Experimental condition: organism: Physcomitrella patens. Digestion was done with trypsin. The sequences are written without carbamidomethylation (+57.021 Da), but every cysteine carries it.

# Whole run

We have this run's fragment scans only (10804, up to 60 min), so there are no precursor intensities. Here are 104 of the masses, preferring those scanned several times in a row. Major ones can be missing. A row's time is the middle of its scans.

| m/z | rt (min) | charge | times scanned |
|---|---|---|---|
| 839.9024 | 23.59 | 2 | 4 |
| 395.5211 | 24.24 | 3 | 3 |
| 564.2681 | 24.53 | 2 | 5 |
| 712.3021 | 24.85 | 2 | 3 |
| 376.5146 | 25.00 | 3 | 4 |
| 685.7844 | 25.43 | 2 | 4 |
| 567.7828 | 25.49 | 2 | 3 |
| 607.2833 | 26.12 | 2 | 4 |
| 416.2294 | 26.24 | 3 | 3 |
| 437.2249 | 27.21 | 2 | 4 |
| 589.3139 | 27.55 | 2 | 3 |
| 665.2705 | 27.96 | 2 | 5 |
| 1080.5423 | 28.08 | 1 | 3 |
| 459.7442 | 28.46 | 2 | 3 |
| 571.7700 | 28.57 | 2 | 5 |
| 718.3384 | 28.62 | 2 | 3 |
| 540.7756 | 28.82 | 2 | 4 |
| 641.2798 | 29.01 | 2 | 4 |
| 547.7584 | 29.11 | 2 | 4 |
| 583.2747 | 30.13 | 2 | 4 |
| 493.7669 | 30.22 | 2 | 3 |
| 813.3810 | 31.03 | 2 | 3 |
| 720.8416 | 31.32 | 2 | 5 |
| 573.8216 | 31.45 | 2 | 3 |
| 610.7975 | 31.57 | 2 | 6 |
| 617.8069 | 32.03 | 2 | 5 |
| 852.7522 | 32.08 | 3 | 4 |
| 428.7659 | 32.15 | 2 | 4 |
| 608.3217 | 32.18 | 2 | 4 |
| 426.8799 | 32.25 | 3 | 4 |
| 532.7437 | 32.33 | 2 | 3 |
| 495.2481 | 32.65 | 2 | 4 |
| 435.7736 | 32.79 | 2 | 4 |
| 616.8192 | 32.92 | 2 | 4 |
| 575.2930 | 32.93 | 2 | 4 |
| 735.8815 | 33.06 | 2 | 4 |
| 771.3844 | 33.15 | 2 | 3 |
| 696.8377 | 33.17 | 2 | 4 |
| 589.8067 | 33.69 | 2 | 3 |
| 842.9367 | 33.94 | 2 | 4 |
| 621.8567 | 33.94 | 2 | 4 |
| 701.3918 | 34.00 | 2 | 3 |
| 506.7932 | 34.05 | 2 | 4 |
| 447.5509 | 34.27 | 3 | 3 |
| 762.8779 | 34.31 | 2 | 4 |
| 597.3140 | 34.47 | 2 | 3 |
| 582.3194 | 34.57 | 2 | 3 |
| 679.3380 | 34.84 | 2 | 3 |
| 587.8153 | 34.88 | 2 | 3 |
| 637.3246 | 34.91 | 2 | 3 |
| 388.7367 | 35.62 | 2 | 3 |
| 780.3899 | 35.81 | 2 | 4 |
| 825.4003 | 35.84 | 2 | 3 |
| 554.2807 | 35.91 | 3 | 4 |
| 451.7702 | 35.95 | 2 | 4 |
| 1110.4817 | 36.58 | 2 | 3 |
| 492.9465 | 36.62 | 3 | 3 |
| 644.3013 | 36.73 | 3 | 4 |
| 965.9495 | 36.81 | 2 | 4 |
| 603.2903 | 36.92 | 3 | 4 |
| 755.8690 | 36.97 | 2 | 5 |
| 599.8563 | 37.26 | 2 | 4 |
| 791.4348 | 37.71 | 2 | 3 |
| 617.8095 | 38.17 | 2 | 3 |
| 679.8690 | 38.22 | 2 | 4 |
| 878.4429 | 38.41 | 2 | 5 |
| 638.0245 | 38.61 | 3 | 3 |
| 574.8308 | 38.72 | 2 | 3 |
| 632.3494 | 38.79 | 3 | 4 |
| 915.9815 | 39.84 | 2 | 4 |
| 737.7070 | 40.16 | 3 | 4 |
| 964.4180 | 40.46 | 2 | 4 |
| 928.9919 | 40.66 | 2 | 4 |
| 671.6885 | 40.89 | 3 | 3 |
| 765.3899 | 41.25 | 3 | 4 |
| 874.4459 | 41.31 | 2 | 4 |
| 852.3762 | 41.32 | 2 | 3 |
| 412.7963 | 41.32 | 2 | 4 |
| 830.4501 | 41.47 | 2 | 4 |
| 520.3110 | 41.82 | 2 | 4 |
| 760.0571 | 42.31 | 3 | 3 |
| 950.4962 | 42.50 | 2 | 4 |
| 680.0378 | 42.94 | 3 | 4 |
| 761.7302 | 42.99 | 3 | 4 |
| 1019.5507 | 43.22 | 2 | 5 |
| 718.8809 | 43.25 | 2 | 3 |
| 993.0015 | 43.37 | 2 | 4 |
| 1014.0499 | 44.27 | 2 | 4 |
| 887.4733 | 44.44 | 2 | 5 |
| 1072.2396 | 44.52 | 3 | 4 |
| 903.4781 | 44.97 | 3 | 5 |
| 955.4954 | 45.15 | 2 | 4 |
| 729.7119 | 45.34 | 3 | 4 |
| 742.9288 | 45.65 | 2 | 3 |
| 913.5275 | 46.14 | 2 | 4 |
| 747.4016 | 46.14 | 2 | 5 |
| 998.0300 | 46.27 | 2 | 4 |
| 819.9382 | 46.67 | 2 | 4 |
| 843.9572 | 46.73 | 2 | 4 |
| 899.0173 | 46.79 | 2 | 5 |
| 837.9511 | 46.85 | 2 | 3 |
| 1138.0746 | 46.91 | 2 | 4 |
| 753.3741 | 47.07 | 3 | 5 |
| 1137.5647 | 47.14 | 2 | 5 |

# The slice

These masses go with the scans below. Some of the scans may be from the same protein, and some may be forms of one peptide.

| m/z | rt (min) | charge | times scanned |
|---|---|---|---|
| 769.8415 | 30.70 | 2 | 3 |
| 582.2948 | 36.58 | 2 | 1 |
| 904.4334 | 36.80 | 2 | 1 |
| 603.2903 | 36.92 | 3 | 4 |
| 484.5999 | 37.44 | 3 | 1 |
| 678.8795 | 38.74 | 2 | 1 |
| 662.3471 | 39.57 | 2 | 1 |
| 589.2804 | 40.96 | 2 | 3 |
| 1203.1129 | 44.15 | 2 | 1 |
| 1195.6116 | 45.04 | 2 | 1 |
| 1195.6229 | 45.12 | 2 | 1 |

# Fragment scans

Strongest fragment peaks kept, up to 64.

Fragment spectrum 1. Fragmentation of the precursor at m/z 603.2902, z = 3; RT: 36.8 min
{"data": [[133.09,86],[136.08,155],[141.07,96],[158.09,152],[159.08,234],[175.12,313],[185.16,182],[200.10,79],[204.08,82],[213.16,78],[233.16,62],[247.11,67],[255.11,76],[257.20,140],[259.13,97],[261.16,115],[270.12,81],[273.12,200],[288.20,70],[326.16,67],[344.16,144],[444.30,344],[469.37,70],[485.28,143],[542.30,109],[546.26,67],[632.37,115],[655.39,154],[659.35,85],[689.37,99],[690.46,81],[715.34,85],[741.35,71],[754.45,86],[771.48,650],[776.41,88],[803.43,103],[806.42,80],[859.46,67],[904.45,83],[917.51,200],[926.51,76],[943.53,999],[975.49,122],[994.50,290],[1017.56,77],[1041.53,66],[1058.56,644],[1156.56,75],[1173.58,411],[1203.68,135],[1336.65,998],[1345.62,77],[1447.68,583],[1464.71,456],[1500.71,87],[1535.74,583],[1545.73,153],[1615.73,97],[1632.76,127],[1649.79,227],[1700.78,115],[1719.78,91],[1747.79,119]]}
Identified fragments: 175.12: y1 +R | 288.20: y2 +L | 444.30: y3 +R | 771.48: y6 +VLD | 943.53: y8 +GD | 1058.56: y9 +D | 1173.58: y10 +D | 1336.65: y11 +Y | 1464.71: y12 +Q | 1535.74: y13 +A | 1649.79: y14 +N | 273.12: b3 +ASN | 344.16: b4 +A | 158.09: y1-NH3 | 542.30: y4-NH3 | 655.39: y5-NH3 | 754.45: y6-NH3 | 926.51: y8-NH3 | 1041.53: y9-NH3 | 1156.56: y10-NH3 | 1447.68: y12-NH3 | 1632.76: y14-NH3 | 1719.78: y15-NH3 | 141.07: b2-H2O | 255.11: b3-H2O | 1615.73: b15-H2O | 185.16: internal VL-CO | 200.10: internal AQ | 213.16: internal VL | 136.08: imm Y
Hits:
1. ASNAQYDDGDVLDRLR	near certain
From: Uncharacterized protein (LOC112273014, A0A2K1IVI0, Physcomitrium patens)

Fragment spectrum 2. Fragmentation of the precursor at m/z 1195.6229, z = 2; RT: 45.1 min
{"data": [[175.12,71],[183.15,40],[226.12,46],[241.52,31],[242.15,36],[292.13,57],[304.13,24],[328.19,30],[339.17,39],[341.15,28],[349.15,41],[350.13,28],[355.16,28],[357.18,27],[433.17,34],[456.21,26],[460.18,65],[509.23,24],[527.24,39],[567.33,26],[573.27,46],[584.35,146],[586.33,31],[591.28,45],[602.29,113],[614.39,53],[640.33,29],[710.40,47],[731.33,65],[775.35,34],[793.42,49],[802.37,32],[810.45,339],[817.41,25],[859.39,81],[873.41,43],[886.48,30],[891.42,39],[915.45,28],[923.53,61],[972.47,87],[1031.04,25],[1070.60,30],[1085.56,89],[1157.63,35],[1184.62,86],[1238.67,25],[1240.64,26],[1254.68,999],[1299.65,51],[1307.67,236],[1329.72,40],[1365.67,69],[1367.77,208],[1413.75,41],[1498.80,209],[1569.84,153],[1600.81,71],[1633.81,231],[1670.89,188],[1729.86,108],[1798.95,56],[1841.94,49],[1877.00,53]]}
Identified fragments: 175.12: y1 +R | 584.35: y5 | 810.45: y7 +PE | 923.53: y8 +I | 1070.60: y9 +F | 1157.63: y10 +S | 1254.68: y11 +P | 1367.77: y12 +L | 1498.80: y13 +M | 1569.84: y14 +A | 1670.89: y15 +T | 1798.95: y16 +Q | 350.13: b3 +EGY | 591.28: b5 +QL | 891.42: b8 +QTA | 567.33: y5-NH3 | 793.42: y7-NH3 | 460.18: b4-H2O | 573.27: b5-H2O | 802.37: b7-H2O | 873.41: b8-H2O | 242.15: internal QL | 292.13: internal YQ | 304.13: internal TAM | 349.15: internal GYQ
Hits:
1. EGYQLQTAMLPSFIPEPLAQR at M+1	very likely
From: Uncharacterized protein (LOC112273014, A0A2K1IVI0, Physcomitrium patens)

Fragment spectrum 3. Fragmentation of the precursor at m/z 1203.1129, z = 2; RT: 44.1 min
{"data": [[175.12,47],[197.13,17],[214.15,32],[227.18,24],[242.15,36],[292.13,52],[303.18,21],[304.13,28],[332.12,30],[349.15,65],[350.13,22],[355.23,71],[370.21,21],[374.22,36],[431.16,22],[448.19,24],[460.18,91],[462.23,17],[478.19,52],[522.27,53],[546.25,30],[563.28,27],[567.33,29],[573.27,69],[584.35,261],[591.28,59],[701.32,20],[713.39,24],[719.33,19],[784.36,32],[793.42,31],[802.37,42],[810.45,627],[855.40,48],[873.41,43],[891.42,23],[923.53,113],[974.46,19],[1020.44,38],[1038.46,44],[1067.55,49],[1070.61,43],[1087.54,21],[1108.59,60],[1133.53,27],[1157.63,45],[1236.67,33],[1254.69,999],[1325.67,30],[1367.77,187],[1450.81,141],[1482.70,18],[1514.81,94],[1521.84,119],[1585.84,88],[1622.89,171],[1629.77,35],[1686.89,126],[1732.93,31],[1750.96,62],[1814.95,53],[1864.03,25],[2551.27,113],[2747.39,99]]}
Identified fragments: 175.12: y1 +R | 303.18: y2 +Q | 374.22: y3 +A | 584.35: y5 +PL | 713.39: y6 +E | 810.45: y7 +P | 923.53: y8 +I | 1070.61: y9 +F | 1157.63: y10 +S | 1254.69: y11 +P | 1367.77: y12 +L | 1514.81: y13 +M(ox) | 1585.84: y14 +A | 793.42: y14 2+ | 1686.89: y15 +T | 1814.95: y16 +Q | 350.13: b3 +EGY | 478.19: b4 +Q | 591.28: b5 +L | 719.33: b6 +Q | 891.42: b8 +TA | 1038.46: b9 +M(ox) | 1482.70: b13 | 567.33: y5-NH3 | 1236.67: y11-H2O | 1450.81: y13-CH4SO | 1521.84: y14-CH4SO | 1622.89: y15-CH4SO | 1750.96: y16-CH4SO | 1864.03: y17-CH4SO | 332.12: b3-H2O | 460.18: b4-H2O | 573.27: b5-H2O | 701.32: b6-H2O | 802.37: b7-H2O | 873.41: b8-H2O | 974.46: b9-CH4SO | 1020.44: b9-H2O | 1087.54: b10-CH4SO | 1133.53: b10-H2O | 563.28: a5 | 214.15: internal QL-CO | 242.15: internal QL | 292.13: internal YQ | 349.15: internal GYQ | 370.21: internal QLQ | 448.19: internal QTAM(ox) | 462.23: internal GYQL
Hits:
1. EGYQLQTAM(ox)LPSFIPEPLAQR	near certain
From: Uncharacterized protein (LOC112273014, A0A2K1IVI0, Physcomitrium patens)

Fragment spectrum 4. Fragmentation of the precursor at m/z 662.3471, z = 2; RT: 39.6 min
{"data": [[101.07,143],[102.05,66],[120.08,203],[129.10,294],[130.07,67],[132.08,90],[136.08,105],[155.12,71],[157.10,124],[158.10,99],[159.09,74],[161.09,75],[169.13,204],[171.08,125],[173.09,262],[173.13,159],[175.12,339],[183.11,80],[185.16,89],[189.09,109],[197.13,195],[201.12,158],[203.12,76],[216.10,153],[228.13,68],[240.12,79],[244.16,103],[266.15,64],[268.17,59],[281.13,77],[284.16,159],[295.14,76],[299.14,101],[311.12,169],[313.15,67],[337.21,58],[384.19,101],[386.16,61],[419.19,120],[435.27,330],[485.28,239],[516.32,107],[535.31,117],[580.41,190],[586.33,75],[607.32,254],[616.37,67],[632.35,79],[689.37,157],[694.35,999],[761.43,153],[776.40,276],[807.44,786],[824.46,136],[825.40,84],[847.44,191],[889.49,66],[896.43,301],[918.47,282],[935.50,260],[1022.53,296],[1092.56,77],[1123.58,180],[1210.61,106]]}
Identified fragments: 175.12: y1 +R | 435.27: y3 +FL | 607.32: y5 +GD | 694.35: y6 +S | 807.44: y7 +L | 935.50: y8 +Q | 1022.53: y9 +S | 1123.58: y10 +T | 1210.61: y11 +S | 201.12: b2 +LS | 158.10: y1-NH3 | 918.47: y8-NH3 | 183.11: b2-H2O | 284.16: b3-H2O | 173.13: a2 | 161.09: internal ST-CO | 171.08: internal ST-H2O | 189.09: internal ST | 216.10: internal SQ | 101.07: imm Q | 120.08: imm F
Hits:
1. LSTSQLSGDFLR	near certain
From: Uncharacterized protein (LOC112273014, A0A2K1IVI0, Physcomitrium patens)

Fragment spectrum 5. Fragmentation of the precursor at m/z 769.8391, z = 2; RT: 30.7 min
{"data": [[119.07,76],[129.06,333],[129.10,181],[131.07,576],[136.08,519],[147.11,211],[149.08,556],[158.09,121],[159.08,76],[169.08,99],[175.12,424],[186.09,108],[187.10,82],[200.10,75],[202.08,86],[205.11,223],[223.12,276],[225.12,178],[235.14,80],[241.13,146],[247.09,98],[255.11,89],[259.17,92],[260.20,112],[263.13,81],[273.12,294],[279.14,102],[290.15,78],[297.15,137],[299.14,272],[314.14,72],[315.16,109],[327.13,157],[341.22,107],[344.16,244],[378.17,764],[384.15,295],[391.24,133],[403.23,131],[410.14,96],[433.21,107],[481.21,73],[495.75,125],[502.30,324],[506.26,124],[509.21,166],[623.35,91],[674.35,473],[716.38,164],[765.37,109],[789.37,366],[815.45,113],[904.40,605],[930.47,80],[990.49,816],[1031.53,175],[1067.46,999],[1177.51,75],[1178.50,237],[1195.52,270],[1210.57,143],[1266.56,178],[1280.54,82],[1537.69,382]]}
Compared with scan 1, the neutral mass is about 269.19 Da lighter. Recurring here: scan 1's b3, b4 and y1. Shifted by that mass: that scan's y6 to 502.30 (y4 here), y8 to 674.35 (y6 here), y9 to 789.37 (y7 here), y10 to 904.40 (y8 here), y11 to 1067.46 (y9 here).
Identified fragments: 175.12: y1 +R | 290.15: y2 +D | 403.23: y3 +L | 502.30: y4 +V | 674.35: y6 +GD | 789.37: y7 +D | 904.40: y8 +D | 1067.46: y9 +Y | 1195.52: y10 +Q | 1266.56: y11 +A | 159.08: b2 +AS | 273.12: b3 +N | 344.16: b4 +A | 158.09: y1-NH3 | 1177.51: y10-H2O | 1178.50: y10-NH3 | 255.11: b3-H2O | 327.13: b4-NH3 | 314.14: internal NAQ | 136.08: imm Y
Hits:
1. ASNAQYDDGDVLDR	near certain
From: Uncharacterized protein (LOC112273014, A0A2K1IVI0, Physcomitrium patens)
Probably mixed in: YYGYPQSSTSEVR, 2+, precursor 768.85. Ions: 384.15: b3 | 765.37: y7 | 990.49: y9 | 1210.57: y11

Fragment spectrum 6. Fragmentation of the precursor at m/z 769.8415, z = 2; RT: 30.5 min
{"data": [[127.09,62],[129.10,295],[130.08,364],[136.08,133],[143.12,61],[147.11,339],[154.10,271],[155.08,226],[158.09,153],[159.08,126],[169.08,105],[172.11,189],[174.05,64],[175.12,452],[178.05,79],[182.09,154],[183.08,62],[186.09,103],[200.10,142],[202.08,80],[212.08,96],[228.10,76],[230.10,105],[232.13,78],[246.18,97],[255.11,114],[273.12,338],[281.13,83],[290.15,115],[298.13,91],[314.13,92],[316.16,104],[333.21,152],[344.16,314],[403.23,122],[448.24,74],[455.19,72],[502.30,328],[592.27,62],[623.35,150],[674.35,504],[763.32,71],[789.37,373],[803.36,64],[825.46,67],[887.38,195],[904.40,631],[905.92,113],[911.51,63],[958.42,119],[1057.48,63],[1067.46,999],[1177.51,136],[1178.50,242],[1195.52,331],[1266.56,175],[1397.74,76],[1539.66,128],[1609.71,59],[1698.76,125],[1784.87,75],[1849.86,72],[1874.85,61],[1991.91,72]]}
The same precursor as scan 5 and at about the same time. Shared peaks include that scan's y3, y4, y6, y7, y8, y9, y10 and y11.
Identified fragments: 175.12: y1 +R | 290.15: y2 +D | 403.23: y3 +L | 502.30: y4 +V | 674.35: y6 +GD | 789.37: y7 +D | 904.40: y8 +D | 1067.46: y9 +Y | 1195.52: y10 +Q | 1266.56: y11 +A | 159.08: b2 +AS | 273.12: b3 +N | 344.16: b4 +A | 158.09: y1-NH3 | 1177.51: y10-H2O | 1178.50: y10-NH3 | 255.11: b3-H2O | 455.19: b5-NH3 | 316.16: a4 | 172.11: internal AQ-CO | 186.09: internal NA | 200.10: internal AQ | 202.08: internal SN | 136.08: imm Y
Hits:
1. ASNAQYDDGDVLDR	near certain
From: Uncharacterized protein (LOC112273014, A0A2K1IVI0, Physcomitrium patens)

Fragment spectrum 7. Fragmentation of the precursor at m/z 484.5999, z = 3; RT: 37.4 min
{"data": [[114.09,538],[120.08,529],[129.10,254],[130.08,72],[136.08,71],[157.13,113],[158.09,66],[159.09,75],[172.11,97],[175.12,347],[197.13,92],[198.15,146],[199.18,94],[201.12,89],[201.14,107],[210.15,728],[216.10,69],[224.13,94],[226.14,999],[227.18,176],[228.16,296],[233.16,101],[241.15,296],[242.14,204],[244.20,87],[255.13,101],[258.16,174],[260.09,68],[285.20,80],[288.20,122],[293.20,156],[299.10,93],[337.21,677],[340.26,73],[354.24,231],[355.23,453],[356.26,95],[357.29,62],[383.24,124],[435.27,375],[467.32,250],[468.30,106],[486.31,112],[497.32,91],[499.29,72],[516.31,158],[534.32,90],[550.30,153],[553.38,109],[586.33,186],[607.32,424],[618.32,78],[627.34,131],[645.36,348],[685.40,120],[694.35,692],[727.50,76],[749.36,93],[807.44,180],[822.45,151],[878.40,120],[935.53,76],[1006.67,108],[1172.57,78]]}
Compared with scan 4, this peptide measures about 128.10 Da heavier. Shared peaks include that scan's y1, y3, y5, y6 and y7.
Identified fragments: 175.12: y1 +R | 288.20: y2 +L | 435.27: y3 +F | 550.30: y4 +D | 607.32: y5 +G | 694.35: y6 +S | 807.44: y7 +L | 645.36: b6 | 158.09: y1-NH3 | 499.29: b5-H2O | 627.34: b6-H2O | 260.09: internal SGD | 120.08: imm F
Hits:
1. KLSTSQLSGDFLR	near certain
From: Uncharacterized protein (LOC112273014, A0A2K1IVI0, Physcomitrium patens)

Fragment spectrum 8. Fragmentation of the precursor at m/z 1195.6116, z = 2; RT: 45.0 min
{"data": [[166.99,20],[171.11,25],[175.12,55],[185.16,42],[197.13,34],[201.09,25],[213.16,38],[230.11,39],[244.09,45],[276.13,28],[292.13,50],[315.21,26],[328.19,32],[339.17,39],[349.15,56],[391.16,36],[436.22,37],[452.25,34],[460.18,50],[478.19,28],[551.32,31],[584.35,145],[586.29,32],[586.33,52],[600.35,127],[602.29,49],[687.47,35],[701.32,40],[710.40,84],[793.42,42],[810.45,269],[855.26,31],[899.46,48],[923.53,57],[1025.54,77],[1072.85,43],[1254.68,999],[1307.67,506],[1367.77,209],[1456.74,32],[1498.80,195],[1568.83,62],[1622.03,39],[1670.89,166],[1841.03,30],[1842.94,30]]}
Identified fragments: 175.12: y1 +R | 584.35: y5 | 810.45: y7 +PE | 923.53: y8 +I | 1254.68: y11 +PSF | 1367.77: y12 +L | 1498.80: y13 +M | 1670.89: y15 +TA | 478.19: b4 | 793.42: y7-NH3 | 460.18: b4-H2O | 701.32: b6-H2O | 230.11: internal QT | 292.13: internal YQ | 349.15: internal GYQ
Hits:
1. EGYQLQTAMLPSFIPEPLAQR at M+1	very likely
From: Uncharacterized protein (LOC112273014, A0A2K1IVI0, Physcomitrium patens)

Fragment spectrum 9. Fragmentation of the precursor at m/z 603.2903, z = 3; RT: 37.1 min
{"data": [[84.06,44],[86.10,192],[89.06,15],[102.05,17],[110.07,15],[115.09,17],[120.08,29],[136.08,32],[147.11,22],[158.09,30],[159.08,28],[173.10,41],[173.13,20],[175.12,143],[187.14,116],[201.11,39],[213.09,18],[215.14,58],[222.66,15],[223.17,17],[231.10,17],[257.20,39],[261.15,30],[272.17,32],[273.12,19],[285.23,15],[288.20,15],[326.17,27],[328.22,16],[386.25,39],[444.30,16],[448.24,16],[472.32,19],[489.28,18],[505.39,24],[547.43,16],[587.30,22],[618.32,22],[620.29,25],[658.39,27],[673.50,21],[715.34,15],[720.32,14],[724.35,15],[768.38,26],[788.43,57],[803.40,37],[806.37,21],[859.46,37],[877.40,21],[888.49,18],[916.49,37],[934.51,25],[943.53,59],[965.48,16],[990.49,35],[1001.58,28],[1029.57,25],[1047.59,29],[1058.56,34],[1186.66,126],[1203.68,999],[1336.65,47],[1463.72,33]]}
The same precursor as scan 1 and at about the same time. The peaks in common include scan 1's b3, y1, y2, y3, y8, y9 and y11.
Identified fragments: 175.12: y1 +R | 288.20: y2 +L | 444.30: y3 +R | 222.66: y3 2+ | 386.25: y6 2+ +VLD | 943.53: y8 +GD | 1058.56: y9 +D | 587.30: y10 2+ +D | 1336.65: y11 +Y | 768.38: y13 2+ +AQ | 273.12: b3 +ASN | 158.09: y1-NH3 | 724.35: y12-NH3 2+ | 86.10: imm L/I | 136.08: imm Y
Hits:
1. ASNAQYDDGDVLDRLR	near certain
From: Uncharacterized protein (LOC112273014, A0A2K1IVI0, Physcomitrium patens)

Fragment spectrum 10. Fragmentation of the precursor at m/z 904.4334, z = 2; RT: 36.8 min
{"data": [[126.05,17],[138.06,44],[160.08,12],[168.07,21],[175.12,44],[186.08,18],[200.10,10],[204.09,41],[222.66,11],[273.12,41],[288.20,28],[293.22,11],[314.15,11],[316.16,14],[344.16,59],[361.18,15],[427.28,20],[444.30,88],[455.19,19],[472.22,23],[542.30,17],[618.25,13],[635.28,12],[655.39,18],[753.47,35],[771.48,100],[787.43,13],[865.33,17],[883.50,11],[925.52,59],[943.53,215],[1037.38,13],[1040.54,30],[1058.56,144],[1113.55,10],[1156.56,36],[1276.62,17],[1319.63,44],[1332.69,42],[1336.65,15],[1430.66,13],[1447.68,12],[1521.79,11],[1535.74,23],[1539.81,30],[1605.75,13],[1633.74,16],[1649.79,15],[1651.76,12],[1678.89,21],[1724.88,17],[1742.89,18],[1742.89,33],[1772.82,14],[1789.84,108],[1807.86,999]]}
Same neutral mass as scan 9, in a different charge state and at about the same time. The peaks in common include that scan's b3, y1, y2, y3, y8, y9 and y11.
Identified fragments: 175.12: y1 +R | 288.20: y2 +L | 444.30: y3 +R | 771.48: y6 +VLD | 943.53: y8 +GD | 1058.56: y9 +D | 1336.65: y11 +YD | 1535.74: y13 +AQ | 1649.79: y14 +N | 273.12: b3 +ASN | 344.16: b4 +A | 472.22: b5 +Q | 635.28: b6 +Y | 865.33: b8 +DD | 1037.38: b10 +GD | 1633.74: b15 | 427.28: y3-NH3 | 542.30: y4-NH3 | 655.39: y5-NH3 | 753.47: y6-H2O | 925.52: y8-H2O | 1040.54: y9-H2O | 1156.56: y10-NH3 | 1319.63: y11-NH3 | 1447.68: y12-NH3 | 455.19: b5-NH3 | 618.25: b6-NH3 | 316.16: a4 | 1605.75: a15 | 1807.86: parent | 200.10: internal AQ | 314.15: internal NAQ
Hits:
1. ASNAQYDDGDVLDRLR	near certain
From: Uncharacterized protein (LOC112273014, A0A2K1IVI0, Physcomitrium patens)

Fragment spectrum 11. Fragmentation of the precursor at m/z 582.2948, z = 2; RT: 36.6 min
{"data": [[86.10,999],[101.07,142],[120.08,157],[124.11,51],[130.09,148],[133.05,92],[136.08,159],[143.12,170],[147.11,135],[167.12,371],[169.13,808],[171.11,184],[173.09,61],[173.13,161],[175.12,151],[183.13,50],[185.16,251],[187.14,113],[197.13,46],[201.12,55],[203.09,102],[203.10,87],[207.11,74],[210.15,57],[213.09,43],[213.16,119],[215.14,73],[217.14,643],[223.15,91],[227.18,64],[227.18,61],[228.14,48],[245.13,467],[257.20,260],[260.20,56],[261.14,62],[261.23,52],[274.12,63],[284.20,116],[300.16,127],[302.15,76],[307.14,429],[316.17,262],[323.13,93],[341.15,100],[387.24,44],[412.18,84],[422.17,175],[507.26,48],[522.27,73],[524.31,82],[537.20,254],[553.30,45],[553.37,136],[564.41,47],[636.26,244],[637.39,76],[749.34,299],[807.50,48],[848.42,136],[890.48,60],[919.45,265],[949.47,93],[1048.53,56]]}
Identified fragments: 147.11: y1 +K | 307.14: y2 +C | 422.17: y3 +D | 537.20: y4 +D | 636.26: y5 +V | 749.34: y6 +L | 848.42: y7 +V | 919.45: y8 +A | 245.13: b2 +LM | 316.17: b3 +A | 130.09: y1-NH3 | 217.14: a2 | 143.12: internal AV-CO | 171.11: internal AV | 185.16: internal VL-CO | 213.16: internal VL | 284.20: internal AVL | 302.15: internal MAV | 86.10: imm L/I
Hits:
1. LMAVLVDDCK	near certain
From: Uncharacterized protein (LOC112273014, A0A2K1IVI0, Physcomitrium patens)

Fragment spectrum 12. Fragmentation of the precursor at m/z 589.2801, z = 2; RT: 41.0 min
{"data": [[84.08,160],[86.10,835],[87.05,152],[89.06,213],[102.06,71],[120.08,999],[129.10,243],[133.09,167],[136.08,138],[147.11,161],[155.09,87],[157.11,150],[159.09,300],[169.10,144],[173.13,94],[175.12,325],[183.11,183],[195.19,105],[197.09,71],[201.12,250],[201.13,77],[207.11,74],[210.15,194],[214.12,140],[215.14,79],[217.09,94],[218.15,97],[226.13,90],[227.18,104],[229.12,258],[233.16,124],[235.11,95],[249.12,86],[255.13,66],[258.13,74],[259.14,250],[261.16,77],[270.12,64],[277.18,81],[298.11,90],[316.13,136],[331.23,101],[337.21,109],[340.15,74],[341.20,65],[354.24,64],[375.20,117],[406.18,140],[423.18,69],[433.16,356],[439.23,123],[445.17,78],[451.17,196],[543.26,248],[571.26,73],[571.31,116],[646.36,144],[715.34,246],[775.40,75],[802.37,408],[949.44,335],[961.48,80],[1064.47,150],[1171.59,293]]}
Identified fragments: 175.12: y1 +R | 439.23: y3 +YT | 715.34: y5 +EF | 802.37: y6 +S | 949.44: y7 +F | 1064.47: y8 +D | 229.12: b2 +LD | 157.11: y1-H2O | 259.14: y2-NH3 | 201.12: a2 | 86.10: imm L/I | 102.06: imm E | 120.08: imm F | 136.08: imm Y
Hits:
1. LDFSEFYTR	near certain
From: Uncharacterized protein (LOC112273014, A0A2K1IVI0, Physcomitrium patens)

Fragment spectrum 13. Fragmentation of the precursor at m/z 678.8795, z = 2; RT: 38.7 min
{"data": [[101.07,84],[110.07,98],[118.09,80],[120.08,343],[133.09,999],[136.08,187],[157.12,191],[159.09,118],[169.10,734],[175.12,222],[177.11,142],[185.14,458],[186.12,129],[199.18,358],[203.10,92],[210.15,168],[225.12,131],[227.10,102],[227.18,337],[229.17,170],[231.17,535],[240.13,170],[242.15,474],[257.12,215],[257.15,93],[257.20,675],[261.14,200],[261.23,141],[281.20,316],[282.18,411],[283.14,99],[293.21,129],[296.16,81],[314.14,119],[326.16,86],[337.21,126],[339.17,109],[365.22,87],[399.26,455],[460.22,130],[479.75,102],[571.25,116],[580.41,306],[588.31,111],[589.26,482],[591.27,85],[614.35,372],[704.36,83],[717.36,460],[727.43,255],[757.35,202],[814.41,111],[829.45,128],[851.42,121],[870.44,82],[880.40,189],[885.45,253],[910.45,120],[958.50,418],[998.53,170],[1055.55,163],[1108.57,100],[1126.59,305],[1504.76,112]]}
Identified fragments: 118.09: y1 +V | 231.17: y2 +L | 399.26: y4 +PA | 242.15: b2 +IQ | 829.45: b8 | 958.50: b9 +E | 479.75: b9 2+ | 1055.55: b10 +P | 1126.59: b11 +A | 225.12: b2-NH3 | 1108.57: b11-H2O | 282.18: internal PAL | 460.22: internal PSFGA | 589.26: internal PSFGAE | 101.07: imm Q | 120.08: imm F
Hits:
1. IQKPSFGAEPALV	very likely
From: Uncharacterized protein (LOC112273014, A0A2K1IVI0, Physcomitrium patens)

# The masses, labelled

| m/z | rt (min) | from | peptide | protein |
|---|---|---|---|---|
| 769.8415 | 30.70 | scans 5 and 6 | ASNAQYDDGDVLDR | Uncharacterized protein (A0A2K1IVI0) |
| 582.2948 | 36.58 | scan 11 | LMAVLVDDCK | Uncharacterized protein (A0A2K1IVI0) |
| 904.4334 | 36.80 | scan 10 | ASNAQYDDGDVLDRLR | Uncharacterized protein (A0A2K1IVI0) |
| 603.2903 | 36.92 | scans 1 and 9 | ASNAQYDDGDVLDRLR | Uncharacterized protein (A0A2K1IVI0) |
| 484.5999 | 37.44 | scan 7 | KLSTSQLSGDFLR | Uncharacterized protein (A0A2K1IVI0) |
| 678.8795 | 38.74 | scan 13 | IQKPSFGAEPALV | Uncharacterized protein (A0A2K1IVI0) |
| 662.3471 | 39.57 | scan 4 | LSTSQLSGDFLR | Uncharacterized protein (A0A2K1IVI0) |
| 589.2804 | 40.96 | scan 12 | LDFSEFYTR | Uncharacterized protein (A0A2K1IVI0) |
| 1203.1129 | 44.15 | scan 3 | EGYQLQTAM(ox)LPSFIPEPLAQR | Uncharacterized protein (A0A2K1IVI0) |
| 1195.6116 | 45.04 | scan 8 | EGYQLQTAMLPSFIPEPLAQR at M+1 | Uncharacterized protein (A0A2K1IVI0) |
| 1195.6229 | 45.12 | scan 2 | EGYQLQTAMLPSFIPEPLAQR at M+1 | Uncharacterized protein (A0A2K1IVI0) |

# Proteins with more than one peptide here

- Scans 1, 2, 3, 4, 5, 6, 7, 8, 9, 10, 11, 12 and 13: 8 peptides of Uncharacterized protein (LOC112273014, A0A2K1IVI0, Physcomitrium patens). These scans cover residues 371-380, 452-472, 597-612, 822-834, 873-881 and 900-912 of its 912 residues.